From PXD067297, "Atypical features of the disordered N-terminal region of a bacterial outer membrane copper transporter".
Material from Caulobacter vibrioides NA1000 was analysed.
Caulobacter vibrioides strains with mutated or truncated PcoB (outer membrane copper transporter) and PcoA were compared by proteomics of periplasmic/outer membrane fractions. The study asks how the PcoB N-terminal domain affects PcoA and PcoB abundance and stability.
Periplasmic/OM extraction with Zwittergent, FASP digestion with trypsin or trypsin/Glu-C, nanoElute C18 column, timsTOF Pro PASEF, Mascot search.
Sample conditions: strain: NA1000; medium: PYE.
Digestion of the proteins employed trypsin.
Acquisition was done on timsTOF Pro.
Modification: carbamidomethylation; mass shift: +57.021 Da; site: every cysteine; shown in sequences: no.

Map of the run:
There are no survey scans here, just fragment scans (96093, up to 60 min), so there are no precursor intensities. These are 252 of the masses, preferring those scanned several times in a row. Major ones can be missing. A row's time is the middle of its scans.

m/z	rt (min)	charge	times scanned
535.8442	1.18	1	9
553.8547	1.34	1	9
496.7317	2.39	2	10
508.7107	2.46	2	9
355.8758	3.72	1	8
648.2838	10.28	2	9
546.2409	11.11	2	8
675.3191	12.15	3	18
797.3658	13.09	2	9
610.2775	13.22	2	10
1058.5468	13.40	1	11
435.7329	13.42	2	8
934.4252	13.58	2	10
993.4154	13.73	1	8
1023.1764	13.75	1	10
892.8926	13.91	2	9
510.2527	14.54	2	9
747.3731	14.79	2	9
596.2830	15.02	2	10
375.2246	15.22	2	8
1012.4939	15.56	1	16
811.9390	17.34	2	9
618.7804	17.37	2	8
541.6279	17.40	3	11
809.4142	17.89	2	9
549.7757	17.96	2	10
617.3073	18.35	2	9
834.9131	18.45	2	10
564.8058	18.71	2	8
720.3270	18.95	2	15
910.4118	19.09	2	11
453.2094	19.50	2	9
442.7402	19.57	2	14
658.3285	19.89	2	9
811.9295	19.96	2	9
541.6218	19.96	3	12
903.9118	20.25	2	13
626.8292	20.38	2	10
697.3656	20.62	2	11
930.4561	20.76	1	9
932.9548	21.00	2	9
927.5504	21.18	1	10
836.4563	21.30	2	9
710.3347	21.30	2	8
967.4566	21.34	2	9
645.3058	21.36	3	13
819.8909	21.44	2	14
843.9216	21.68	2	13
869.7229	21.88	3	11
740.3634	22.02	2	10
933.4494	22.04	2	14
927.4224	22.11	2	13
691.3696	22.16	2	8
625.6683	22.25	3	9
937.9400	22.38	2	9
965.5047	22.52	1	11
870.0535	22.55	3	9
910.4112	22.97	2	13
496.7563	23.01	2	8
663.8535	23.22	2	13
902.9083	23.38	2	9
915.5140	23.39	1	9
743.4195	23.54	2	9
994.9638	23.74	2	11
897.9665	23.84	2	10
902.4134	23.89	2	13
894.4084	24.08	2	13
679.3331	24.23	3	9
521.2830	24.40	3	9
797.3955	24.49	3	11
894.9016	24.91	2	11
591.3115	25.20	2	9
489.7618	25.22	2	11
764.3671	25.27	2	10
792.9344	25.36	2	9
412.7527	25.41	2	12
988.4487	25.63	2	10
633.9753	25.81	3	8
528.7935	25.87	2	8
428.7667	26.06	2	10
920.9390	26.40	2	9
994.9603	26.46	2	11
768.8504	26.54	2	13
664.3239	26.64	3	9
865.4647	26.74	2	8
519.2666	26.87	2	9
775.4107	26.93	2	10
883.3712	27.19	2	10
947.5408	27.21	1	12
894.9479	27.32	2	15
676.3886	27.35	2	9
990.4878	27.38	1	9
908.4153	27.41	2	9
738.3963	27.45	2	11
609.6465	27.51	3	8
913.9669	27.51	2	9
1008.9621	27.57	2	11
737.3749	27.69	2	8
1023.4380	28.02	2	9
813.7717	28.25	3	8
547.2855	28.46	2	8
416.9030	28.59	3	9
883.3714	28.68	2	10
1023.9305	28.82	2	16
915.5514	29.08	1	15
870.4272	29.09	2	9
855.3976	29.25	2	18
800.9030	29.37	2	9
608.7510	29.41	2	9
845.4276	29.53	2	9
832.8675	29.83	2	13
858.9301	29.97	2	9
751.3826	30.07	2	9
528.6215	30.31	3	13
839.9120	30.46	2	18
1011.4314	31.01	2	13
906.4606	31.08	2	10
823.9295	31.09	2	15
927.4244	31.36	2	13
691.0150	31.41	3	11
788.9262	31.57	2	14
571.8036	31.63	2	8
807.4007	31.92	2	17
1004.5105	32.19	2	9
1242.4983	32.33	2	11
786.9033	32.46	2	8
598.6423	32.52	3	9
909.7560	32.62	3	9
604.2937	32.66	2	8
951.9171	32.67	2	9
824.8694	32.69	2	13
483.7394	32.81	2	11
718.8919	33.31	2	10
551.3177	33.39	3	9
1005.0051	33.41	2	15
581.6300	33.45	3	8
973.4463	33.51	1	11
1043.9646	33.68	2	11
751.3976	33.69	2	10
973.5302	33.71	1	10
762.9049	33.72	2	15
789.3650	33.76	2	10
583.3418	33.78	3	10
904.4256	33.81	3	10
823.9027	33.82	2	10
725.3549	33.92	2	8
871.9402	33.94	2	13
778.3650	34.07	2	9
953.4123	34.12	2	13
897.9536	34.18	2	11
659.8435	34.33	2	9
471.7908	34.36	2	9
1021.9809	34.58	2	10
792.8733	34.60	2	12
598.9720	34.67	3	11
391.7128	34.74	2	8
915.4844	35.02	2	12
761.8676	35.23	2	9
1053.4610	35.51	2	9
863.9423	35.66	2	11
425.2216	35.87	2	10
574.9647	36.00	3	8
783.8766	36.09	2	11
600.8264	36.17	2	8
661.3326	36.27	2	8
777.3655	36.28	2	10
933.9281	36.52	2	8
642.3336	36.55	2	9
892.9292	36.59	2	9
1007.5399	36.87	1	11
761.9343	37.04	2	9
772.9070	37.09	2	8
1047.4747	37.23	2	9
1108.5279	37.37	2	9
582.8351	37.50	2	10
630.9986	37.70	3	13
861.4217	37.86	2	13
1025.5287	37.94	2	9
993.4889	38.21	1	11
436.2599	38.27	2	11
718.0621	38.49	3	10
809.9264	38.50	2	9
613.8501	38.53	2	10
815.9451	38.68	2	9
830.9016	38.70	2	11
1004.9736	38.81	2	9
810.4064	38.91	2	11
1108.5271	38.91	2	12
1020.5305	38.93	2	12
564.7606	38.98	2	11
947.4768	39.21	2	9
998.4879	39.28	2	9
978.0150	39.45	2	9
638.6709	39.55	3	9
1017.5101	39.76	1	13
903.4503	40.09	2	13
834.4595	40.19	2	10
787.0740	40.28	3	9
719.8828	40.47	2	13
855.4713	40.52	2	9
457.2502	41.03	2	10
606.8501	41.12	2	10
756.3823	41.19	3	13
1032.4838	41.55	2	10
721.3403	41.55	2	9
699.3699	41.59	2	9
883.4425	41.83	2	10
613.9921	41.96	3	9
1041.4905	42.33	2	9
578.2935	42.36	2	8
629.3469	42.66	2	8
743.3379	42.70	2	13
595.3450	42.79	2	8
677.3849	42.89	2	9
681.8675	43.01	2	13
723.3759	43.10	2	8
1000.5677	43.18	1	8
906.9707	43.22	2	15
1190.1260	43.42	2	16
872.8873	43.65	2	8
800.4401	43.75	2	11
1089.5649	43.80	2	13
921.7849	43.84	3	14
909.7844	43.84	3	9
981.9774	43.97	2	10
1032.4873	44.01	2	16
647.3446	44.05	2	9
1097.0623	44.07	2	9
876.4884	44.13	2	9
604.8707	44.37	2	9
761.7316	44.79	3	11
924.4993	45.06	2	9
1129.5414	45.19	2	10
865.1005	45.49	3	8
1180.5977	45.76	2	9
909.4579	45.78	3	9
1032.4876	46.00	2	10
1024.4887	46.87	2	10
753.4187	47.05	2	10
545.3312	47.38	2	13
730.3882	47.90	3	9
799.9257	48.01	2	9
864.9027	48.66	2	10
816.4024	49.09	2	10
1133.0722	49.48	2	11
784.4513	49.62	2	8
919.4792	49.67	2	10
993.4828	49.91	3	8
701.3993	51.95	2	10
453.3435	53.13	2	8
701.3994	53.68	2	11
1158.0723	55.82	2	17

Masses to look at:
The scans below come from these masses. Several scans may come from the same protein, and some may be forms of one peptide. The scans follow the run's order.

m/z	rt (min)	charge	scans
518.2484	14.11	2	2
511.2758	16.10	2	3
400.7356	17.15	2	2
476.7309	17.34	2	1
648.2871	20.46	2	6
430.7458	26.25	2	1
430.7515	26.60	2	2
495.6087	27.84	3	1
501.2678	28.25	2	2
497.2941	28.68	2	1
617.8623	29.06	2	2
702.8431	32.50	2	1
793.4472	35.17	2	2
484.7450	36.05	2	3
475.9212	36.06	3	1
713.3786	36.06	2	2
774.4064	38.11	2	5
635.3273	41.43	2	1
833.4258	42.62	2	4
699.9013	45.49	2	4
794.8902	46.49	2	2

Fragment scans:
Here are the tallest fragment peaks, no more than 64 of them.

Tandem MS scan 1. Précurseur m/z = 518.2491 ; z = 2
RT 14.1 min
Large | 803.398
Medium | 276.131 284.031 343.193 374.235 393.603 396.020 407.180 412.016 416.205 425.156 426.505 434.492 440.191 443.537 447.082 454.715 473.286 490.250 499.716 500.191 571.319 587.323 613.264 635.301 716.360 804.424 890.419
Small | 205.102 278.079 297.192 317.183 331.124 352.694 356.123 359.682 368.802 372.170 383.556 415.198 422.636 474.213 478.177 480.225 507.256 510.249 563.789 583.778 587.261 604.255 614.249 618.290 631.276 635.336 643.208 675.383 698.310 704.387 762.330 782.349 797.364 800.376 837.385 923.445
Top hit: TMSENLQGR (confidence 0.99)
Peak annotations:
* 803.398 = y7+
* 587.323 = y5+
* 473.286 = y4+
* 716.360 = y6+
* 205.102 = a2+
* 331.124 = int(SEN)

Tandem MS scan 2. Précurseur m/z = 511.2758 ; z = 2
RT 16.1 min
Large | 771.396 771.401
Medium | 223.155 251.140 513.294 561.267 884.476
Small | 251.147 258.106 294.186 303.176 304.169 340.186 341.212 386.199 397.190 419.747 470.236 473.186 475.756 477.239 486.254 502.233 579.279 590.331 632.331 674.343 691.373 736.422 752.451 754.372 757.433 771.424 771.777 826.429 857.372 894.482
Top hit: HLPIEEQR (confidence 0.99)
Peak annotations:
* 771.401 = y6+
* 223.155 = a2+
* 884.476 = y7+
* 561.267 = y4+
* 251.147 = b2+
* 386.199 = y6++
* 674.343 = y5+
* 258.106 = int(EQ)
* 340.186 = int(PIE)
* 754.372 = y6-NH3+
* 303.176 = y2+
* 590.331 = b5+

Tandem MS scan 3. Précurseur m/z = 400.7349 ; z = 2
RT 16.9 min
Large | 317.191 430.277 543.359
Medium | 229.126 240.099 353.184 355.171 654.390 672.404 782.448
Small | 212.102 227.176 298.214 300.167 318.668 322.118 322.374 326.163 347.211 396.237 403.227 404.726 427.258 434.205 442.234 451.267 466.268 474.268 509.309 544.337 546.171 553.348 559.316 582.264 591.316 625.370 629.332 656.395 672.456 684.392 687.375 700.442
Top hit: QEIIAAR (confidence 0.98)
Peak annotations:
* 430.277 = y4+
* 543.359 = y5+
* 317.191 = y3+
* 672.404 = y6+
* 353.184 = b3-H2O+
* 240.099 = b2-H2O+
* 229.126 = y2-NH3+
* 654.390 = y6-H2O+
* 227.176 = int(II)
* 300.167 = y3-NH3+
* 427.258 = int(EIIA)
* 298.214 = int(IIA)
* 466.268 = b4-H2O+

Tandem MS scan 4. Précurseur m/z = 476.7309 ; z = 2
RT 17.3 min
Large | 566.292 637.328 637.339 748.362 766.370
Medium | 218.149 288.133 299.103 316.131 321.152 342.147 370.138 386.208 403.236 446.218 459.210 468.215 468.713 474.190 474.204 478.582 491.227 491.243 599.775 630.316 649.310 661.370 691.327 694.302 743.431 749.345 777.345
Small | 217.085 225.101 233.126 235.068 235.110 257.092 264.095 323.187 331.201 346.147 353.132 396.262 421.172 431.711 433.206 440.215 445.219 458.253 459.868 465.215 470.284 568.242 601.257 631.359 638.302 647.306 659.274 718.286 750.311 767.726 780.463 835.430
Top hit: WEAYGQAK (confidence 0.99)
Peak annotations:
* 766.370 = y7+
* 637.328 = y6+
* 566.292 = y5+
* 748.362 = y7-H2O+
* 749.345 = y7-NH3+
* 218.149 = y2+
* 288.133 = a2+
* 316.131 = b2+
* 468.215 = parent-NH3++
* 421.172 = int(EAYG)
* 718.286 = b6-NH3+

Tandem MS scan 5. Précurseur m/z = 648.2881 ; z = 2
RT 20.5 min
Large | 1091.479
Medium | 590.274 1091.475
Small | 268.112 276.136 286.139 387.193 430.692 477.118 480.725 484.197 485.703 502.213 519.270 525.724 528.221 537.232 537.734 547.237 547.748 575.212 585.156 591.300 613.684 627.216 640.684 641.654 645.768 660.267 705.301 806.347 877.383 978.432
Top hit: unassigned

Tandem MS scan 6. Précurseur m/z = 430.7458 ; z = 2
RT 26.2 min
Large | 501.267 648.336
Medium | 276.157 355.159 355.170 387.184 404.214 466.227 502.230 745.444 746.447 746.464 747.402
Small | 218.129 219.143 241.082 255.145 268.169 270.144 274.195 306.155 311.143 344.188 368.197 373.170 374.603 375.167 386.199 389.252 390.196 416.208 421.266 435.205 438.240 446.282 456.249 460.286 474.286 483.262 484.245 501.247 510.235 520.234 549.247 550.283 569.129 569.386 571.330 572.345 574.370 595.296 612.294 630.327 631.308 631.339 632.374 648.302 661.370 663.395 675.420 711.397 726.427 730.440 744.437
Top hit: LVFPQEK (confidence 0.99)
Peak annotations:
* 501.267 = y4+
* 648.336 = y5+
* 747.402 = y6+
* 387.184 = y3-NH3+
* 276.157 = y2+
* 502.230 = int(FPQE)
* 404.214 = y3+
* 355.159 = int(PQE)
* 483.262 = y4-H2O+
* 630.327 = y5-H2O+
* 631.308 = y5-NH3+
* 386.199 = y3-H2O+
* 484.245 = y4-NH3+

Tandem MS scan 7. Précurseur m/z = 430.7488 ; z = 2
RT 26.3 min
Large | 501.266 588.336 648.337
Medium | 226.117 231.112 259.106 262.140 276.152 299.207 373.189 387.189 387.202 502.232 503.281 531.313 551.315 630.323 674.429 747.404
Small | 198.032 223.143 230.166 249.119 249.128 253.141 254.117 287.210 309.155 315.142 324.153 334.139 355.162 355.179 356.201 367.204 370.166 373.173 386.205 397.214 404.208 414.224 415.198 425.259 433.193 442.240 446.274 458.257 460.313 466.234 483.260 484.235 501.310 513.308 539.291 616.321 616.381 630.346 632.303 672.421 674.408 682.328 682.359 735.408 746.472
The same precursor as scan 6 and at about the same time. The peaks in common include scan 6's y2+, y3+, y4+, y5+ and y6+.
Top hit: LVFPQEK (confidence 0.99)
Peak annotations:
* 501.266 = y4+
* 648.337 = y5+
* 747.404 = y6+
* 630.323 = y5-H2O+
* 387.189 = y3-NH3+
* 276.152 = y2+
* 373.189 = int(FPQ)
* 502.232 = int(FPQE)
* 355.162 = int(PQE)
* 386.205 = y3-H2O+
* 404.208 = y3+
* 483.260 = y4-H2O+
* 484.235 = y4-NH3+

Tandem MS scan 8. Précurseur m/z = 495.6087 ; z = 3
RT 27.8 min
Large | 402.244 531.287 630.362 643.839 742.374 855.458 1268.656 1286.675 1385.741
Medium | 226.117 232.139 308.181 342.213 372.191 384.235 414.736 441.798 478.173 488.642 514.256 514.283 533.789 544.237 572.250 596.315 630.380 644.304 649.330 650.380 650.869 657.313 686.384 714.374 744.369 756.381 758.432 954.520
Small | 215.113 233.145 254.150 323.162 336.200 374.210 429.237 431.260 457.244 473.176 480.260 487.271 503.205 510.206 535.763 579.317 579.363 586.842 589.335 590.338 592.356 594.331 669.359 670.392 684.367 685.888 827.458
Top hit: VVEREELVEGLGR (confidence 0.99)
Peak annotations:
* 531.287 = y5+
* 1286.675 = y11+
* 855.458 = b7+
* 402.244 = y4+
* 742.374 = b6+
* 1385.741 = y12+
* 630.362 = y6+
* 643.839 = y11++
* 1268.656 = y11-H2O+
* 544.237 = int(EREE)
* 596.315 = b5-NH3+
* 954.520 = b8+
* 514.256 = y5-NH3+
* 232.139 = y2+
* 714.374 = a6+
* 384.235 = y4-H2O+
* 215.113 = y2-NH3+
* 684.367 = y12-H2O++
* 827.458 = a7+
* 579.317 = y10++

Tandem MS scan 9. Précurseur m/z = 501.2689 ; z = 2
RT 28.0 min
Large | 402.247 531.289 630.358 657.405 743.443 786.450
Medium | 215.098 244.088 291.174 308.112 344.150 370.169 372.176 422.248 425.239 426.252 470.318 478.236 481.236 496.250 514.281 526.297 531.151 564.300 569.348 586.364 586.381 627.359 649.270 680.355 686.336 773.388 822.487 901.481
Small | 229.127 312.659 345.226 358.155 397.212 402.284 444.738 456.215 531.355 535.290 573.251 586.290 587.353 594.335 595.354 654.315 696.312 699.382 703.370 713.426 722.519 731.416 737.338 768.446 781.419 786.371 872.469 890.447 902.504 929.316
Against scan 8, the neutral mass is about 483.28 Da lighter. Shared peaks include scan 8's y4+, y5+ and y6+. Moved by the same mass: that scan's b7+ to 372.176 (b3+ here).
Top hit: EELVEGLGR (confidence 0.99)
Peak annotations:
* 743.443 = y7+
* 630.358 = y6+
* 402.247 = y4+
* 531.289 = y5+
* 372.176 = b3+
* 345.226 = y3+

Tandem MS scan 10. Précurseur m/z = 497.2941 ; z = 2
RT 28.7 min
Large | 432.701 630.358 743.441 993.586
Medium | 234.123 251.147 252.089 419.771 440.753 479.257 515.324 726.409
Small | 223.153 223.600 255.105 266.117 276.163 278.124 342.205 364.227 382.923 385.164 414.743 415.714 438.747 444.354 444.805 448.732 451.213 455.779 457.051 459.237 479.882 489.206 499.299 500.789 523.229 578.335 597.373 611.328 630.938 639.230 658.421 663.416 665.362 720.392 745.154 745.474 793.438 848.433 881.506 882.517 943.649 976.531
Top hit: IHLDLVQR (confidence 0.98)
Peak annotations:
* 743.441 = y6+
* 630.358 = y5+
* 440.753 = y7++
* 251.147 = b2+
* 479.257 = b4+
* 726.409 = y6-NH3+
* 515.324 = y4+
* 364.227 = b3+
* 223.153 = a2+

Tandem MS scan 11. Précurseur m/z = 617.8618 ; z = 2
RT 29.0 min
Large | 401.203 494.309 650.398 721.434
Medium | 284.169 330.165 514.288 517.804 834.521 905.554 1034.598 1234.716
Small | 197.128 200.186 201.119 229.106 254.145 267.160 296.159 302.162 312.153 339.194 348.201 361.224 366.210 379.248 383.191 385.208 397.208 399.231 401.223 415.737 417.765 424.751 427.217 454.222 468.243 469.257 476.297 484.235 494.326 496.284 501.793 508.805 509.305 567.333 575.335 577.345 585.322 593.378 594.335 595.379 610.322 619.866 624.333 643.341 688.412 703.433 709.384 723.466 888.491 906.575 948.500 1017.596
Top hit: TVEAIAGVPLHK (confidence 0.99)
Peak annotations:
* 721.434 = y7+
* 494.309 = y4+
* 650.398 = y6+
* 401.203 = b4+
* 1034.598 = y10+
* 905.554 = y9+
* 834.521 = y8+
* 1234.716 = parent+
* 284.169 = y2+
* 330.165 = b3+
* 514.288 = b5+
* 517.804 = y10++
* 624.333 = b7-H2O+
* 593.378 = y5+
* 385.208 = int(EAIA)
* 417.765 = y8++
* 476.297 = y4-H2O+
* 496.284 = b5-H2O+
* 585.322 = b6+
* 383.191 = b4-H2O+
* 567.333 = y11++
* 509.305 = y10-H2O++ isotope
* 508.805 = y10-H2O++
* 312.153 = b3-H2O+
* 361.224 = y7++
* 197.128 = int(VP)
* 379.248 = y3-H2O+
* 348.201 = int(PLH)

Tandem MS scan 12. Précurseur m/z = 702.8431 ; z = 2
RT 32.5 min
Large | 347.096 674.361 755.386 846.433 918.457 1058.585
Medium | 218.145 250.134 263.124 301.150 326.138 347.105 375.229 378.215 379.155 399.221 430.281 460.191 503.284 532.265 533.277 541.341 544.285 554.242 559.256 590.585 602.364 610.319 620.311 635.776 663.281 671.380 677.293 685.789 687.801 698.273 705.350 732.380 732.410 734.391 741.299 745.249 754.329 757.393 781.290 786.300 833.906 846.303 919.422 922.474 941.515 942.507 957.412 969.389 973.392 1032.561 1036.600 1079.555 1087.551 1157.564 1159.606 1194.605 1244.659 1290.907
Top hit: CDALVDEATIAAR (confidence 0.99)
Peak annotations:
* 1058.585 = y10+
* 846.433 = y8+
* 347.105 = b3+
* 957.412 = b9-H2O+
* 430.281 = y4+
* 460.191 = b4+
* 559.256 = b5+
* 1244.659 = y12+
* 602.364 = y6+

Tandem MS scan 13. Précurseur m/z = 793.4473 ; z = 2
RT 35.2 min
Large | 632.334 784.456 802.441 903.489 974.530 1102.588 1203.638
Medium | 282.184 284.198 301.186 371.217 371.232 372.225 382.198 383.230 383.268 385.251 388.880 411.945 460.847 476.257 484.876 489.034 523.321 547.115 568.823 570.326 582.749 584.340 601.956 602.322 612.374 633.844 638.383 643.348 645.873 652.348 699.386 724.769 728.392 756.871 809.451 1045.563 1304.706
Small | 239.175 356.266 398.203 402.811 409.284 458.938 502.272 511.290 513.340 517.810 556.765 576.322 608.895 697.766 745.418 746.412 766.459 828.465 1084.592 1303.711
Top hit: VAIVTGAATGIGVETAR (confidence 0.99)
Peak annotations:
* 1203.638 = y13+
* 802.441 = y8+
* 632.334 = y6+
* 903.489 = y9+
* 784.456 = b9+
* 1102.588 = y12+
* 974.530 = y10+
* 1045.563 = y11+
* 284.198 = b3+
* 612.374 = b7+
* 523.321 = b6-H2O+
* 371.232 = int(IVTG)
* 383.268 = b4+
* 643.348 = y14-NH3++
* 699.386 = y15-H2O++
* 602.322 = y13++
* 728.392 = y7-NH3+
* 745.418 = y7+
* 1084.592 = y12-H2O+
* 766.459 = b9-H2O+

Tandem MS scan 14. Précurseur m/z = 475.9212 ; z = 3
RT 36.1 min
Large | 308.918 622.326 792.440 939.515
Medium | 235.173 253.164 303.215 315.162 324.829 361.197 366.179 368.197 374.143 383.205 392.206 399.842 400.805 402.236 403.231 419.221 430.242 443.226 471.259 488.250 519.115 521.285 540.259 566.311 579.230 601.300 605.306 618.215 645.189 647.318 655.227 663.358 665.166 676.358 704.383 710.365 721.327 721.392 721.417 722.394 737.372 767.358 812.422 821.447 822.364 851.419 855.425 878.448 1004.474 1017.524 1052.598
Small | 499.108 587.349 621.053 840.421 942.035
Top hit: TANSLFAVGFDKR (confidence 0.99)
Peak annotations:
* 622.326 = y5+
* 792.440 = y7+
* 939.515 = y8+
* 721.392 = y6+
* 605.306 = y5-NH3+
* 704.383 = y6-NH3+
* 303.215 = y2+
* 1052.598 = y9+
* 361.197 = y6++

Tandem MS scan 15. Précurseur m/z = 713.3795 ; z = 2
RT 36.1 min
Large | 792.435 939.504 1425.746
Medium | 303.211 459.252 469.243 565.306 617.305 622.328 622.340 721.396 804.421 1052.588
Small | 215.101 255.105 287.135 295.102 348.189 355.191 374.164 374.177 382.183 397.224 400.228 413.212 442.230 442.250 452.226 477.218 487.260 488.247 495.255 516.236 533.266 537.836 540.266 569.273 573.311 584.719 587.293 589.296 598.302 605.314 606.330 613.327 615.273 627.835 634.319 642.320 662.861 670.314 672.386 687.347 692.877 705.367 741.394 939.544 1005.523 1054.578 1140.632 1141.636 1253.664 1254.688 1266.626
The same neutral mass as scan 14, in a different charge state and at about the same time. The peaks in common include scan 14's y2+, y5+, y6+, y7+, y8+ and y9+.
Top hit: TANSLFAVGFDKR (confidence 0.99)
Peak annotations:
* 1425.746 = parent+
* 939.504 = y8+
* 792.435 = y7+
* 721.396 = y6+
* 622.328 = y5+
* 1052.588 = y9+
* 469.243 = b5-H2O+
* 303.211 = y2+
* 459.252 = a5+
* 617.305 = b12-H2O++
* 804.421 = b8+
* 565.306 = y4+
* 374.164 = b4+
* 705.367 = b7+
* 687.347 = b7-H2O+
* 1253.664 = y11+
* 605.314 = y5-NH3+
* 287.135 = b3+
* 348.189 = int(SLF)
* 662.861 = y12++
* 634.319 = b6+
* 487.260 = b5+
* 400.228 = y3-H2O+

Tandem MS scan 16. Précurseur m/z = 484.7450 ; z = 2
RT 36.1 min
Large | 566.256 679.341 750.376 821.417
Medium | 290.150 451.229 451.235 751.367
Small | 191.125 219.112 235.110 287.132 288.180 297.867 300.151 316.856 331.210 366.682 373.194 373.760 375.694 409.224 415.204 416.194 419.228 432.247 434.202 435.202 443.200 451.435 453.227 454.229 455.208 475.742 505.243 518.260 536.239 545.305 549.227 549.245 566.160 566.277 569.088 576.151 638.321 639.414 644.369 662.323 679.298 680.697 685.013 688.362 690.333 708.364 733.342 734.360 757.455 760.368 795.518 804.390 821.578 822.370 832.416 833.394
Top hit: FAALDFER (confidence 0.99)
Peak annotations:
* 750.376 = y6+
* 821.417 = y7+
* 566.256 = y4+
* 679.341 = y5+
* 451.229 = y3+
* 290.150 = b3+
* 219.112 = b2+
* 549.227 = y4-NH3+
* 287.132 = y2-NH3+
* 375.694 = y6++
* 804.390 = y7-NH3+
* 475.742 = parent-H2O++
* 434.202 = y3-NH3+
* 518.260 = b5+
* 366.682 = y6-H2O++
Likely interfering peptide: VLIVVDGVR (2+, m/z 485.31): y3+ 331.210, y5+ 545.305, y6+ 644.369, y7+ 757.455

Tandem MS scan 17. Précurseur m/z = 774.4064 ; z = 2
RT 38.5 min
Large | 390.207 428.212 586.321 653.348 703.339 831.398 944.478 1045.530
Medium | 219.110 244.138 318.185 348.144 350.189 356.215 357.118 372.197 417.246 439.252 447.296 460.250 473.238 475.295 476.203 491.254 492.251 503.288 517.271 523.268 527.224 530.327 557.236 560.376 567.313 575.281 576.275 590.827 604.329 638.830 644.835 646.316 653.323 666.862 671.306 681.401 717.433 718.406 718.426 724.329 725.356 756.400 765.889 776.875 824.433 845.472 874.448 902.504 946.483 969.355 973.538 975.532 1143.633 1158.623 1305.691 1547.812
Top hit: EIFLTLQGEGGQAGK (confidence 0.99)
Peak annotations:
* 703.339 = y8+
* 1045.530 = y11+
* 586.321 = b5-H2O+
* 831.398 = y9+
* 653.348 = y13++
* 390.207 = b3+
* 944.478 = y10+
* 428.212 = int(LQGE)
* 503.288 = b4+
* 604.329 = b5+
* 644.835 = y13-NH3++
* 1547.812 = parent+
* 517.271 = y6+
* 372.197 = b3-H2O+
* 1305.691 = y13+
* 646.316 = y7+
* 475.295 = a4+
* 902.504 = b8+
* 765.889 = parent-NH3++
* 460.250 = y5+
* 523.268 = y11++
* 845.472 = b7+
* 1158.623 = y12+

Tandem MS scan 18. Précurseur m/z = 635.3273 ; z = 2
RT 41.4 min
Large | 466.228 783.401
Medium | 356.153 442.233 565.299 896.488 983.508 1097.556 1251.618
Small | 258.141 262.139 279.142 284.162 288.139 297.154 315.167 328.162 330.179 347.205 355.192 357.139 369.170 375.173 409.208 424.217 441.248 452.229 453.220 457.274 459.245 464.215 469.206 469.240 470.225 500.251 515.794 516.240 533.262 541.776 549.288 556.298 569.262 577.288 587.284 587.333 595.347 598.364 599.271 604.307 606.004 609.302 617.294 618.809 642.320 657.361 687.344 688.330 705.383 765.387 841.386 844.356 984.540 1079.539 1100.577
Compared with scan 14, this peptide measures about 156.10 Da lighter. Moved by the same mass: scan 14's y5+ to 466.228 (y4+ here), y6+ to 565.299 (y5+ here), y8+ to 783.401 (y7+ here), y9+ to 896.488 (y8+ here).
Top hit: TANSLFAVGFDK (confidence 0.99)
Peak annotations:
* 783.401 = y7+
* 466.228 = y4+
* 565.299 = y5+
* 896.488 = y8+
* 983.508 = y9+
* 1097.556 = y10+
* 356.153 = b4-H2O+
* 262.139 = y2+
* 1079.539 = y10-H2O+
* 297.154 = int(NSL-H2O)
* 687.344 = b7-H2O+
* 688.330 = b7-NH3+
* 469.240 = b5-H2O+
* 617.294 = b6-NH3+
* 409.208 = y3+
* 549.288 = y10++
* 765.387 = y7-H2O+
* 357.139 = b4-NH3+
* 315.167 = int(NSL)
* 470.225 = b5-NH3+

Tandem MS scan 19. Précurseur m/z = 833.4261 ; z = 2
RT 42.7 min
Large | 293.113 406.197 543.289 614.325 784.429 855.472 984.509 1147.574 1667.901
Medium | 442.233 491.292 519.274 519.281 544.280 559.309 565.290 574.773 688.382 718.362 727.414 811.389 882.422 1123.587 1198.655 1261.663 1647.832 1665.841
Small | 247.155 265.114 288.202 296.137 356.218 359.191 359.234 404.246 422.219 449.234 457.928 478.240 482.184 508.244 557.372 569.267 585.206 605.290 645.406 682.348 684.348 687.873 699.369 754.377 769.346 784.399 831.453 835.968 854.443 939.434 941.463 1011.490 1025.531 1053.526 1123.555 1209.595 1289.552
Top hit: YELLYEAGLAPEAAR (confidence 0.99)
Peak annotations:
* 784.429 = y8+
* 406.197 = b3+
* 1147.574 = y11+
* 855.472 = y9+
* 543.289 = y5+
* 614.325 = y6+
* 984.509 = y10+
* 293.113 = b2+
* 1665.841 = parent+
* 811.389 = b6+
* 727.414 = y7+
* 519.281 = b4+
* 882.422 = b7+
* 565.290 = y11-H2O++
* 356.218 = int(ELL)
* 682.348 = b5+
* 265.114 = a2+
* 939.434 = b8+
* 1123.555 = b10+

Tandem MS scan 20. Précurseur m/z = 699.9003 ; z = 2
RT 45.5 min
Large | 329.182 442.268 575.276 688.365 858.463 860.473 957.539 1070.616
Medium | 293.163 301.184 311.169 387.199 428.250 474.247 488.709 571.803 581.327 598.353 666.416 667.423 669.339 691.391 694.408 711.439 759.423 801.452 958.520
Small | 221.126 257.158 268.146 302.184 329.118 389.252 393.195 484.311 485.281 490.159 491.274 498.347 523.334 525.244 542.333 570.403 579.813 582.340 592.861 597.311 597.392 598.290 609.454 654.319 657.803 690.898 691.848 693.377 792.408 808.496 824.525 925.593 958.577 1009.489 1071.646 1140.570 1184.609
Top hit: NTLIVGLITSPDR (confidence 0.99)
Peak annotations:
* 957.539 = y9+
* 442.268 = b4+
* 858.463 = y8+
* 688.365 = y6+
* 1070.616 = y10+
* 575.276 = y5+
* 329.182 = b3+
* 711.439 = b7+
* 801.452 = y7+
* 387.199 = y3+
* 311.169 = b3-H2O+
* 598.353 = b6+
* 691.391 = parent-NH3++
* 301.184 = a3+
* 694.408 = b7-NH3+
* 581.327 = b6-NH3+
* 690.898 = parent-H2O++
* 824.525 = b8+
* 523.334 = b5-H2O+

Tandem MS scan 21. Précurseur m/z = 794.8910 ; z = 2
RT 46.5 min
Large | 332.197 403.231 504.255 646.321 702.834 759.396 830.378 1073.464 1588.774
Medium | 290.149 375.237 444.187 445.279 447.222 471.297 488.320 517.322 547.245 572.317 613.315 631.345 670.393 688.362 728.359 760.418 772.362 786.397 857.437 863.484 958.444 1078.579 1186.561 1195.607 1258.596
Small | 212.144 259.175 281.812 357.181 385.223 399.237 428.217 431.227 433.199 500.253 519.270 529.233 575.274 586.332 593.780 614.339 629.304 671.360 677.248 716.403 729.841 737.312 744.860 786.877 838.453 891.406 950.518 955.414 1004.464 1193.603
Top hit: LAFALDGAPWNEER (confidence 0.99)
Peak annotations:
* 830.378 = y6+
* 1073.464 = y9+
* 332.197 = b3+
* 759.396 = b8+
* 1588.774 = parent+
* 403.231 = b4+
* 702.834 = y12++
* 631.345 = b6+
* 958.444 = y8+
* 688.362 = b7+
* 547.245 = y4+
* 1186.561 = y10+
* 290.149 = int(AFA)
* 375.237 = a4+
* 447.222 = int(FALD)
* 593.780 = y10++
* 529.233 = y4-H2O+
* 385.223 = b4-H2O+
* 433.199 = y3+
* 629.304 = y11++
* 729.841 = y13-NH3++
* 838.453 = b9-H2O+

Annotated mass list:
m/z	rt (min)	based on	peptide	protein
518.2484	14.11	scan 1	TMSENLQGR	xylD
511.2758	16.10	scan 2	HLPIEEQR	Probable oxidoreductase (A0A0H3C6R5)
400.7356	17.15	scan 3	QEIIAAR	CC_0001
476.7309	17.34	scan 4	WEAYGQAK	Probable oxidoreductase (A0A0H3C6R5)
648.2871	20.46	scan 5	unknown	-
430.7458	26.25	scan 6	LVFPQEK	queE
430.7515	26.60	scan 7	LVFPQEK	queE
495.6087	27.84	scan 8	VVEREELVEGLGR	NrtR DNA-binding winged helix domain-containing protein (A0A0H3C851)
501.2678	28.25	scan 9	EELVEGLGR	NrtR DNA-binding winged helix domain-containing protein (A0A0H3C851)
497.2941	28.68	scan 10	IHLDLVQR	xylD
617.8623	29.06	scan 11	TVEAIAGVPLHK	NrtR DNA-binding winged helix domain-containing protein (A0A0H3C851)
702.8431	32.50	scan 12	CDALVDEATIAAR	xylD
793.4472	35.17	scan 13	VAIVTGAATGIGVETAR	Probable oxidoreductase (A0A0H3C6R5)
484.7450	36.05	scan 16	FAALDFER	queE
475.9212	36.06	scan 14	TANSLFAVGFDKR	Probable oxidoreductase (A0A0H3C6R5)
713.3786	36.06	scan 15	TANSLFAVGFDKR	Probable oxidoreductase (A0A0H3C6R5)
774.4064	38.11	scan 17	EIFLTLQGEGGQAGK	queE
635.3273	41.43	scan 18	TANSLFAVGFDK	Probable oxidoreductase (A0A0H3C6R5)
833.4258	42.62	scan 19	YELLYEAGLAPEAAR	NrtR DNA-binding winged helix domain-containing protein (A0A0H3C851)
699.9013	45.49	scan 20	NTLIVGLITSPDR	CC_0001
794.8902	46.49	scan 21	LAFALDGAPWNEER	NrtR DNA-binding winged helix domain-containing protein (A0A0H3C851)

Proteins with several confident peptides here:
- Scans 1, 10 and 12: 3 peptides of D-xylonate dehydratase (xylD, Q9A9Z2). These scans cover residues 67-74, 357-365 and 533-545 of its 595 residues.
- Scans 2, 4, 13, 14, 15 and 18: 5 peptides of Probable oxidoreductase (CCNA_00403, A0A0H3C6R5). These scans cover residues 28-44, 188-208 and 231-238 of its 323 residues.
- Scans 3 and 20: 2 peptides of Putative pyruvate, phosphate dikinase regulatory protein (CC_0001, Q9AC59). These scans cover residues 229-241 and 269-275 of its 315 residues.
- Scans 6, 7, 16 and 17: 3 peptides of 7-carboxy-7-deazaguanine synthase (queE, Q9A3P3). These scans cover residues 7-21, 150-156 and 162-169 of its 210 residues.
- Scans 8, 9, 11, 19 and 21: 5 peptides of NrtR DNA-binding winged helix domain-containing protein (CCNA_01517, A0A0H3C851). These scans cover residues 181-194, 199-213, 278-289 and 295-307 of its 342 residues.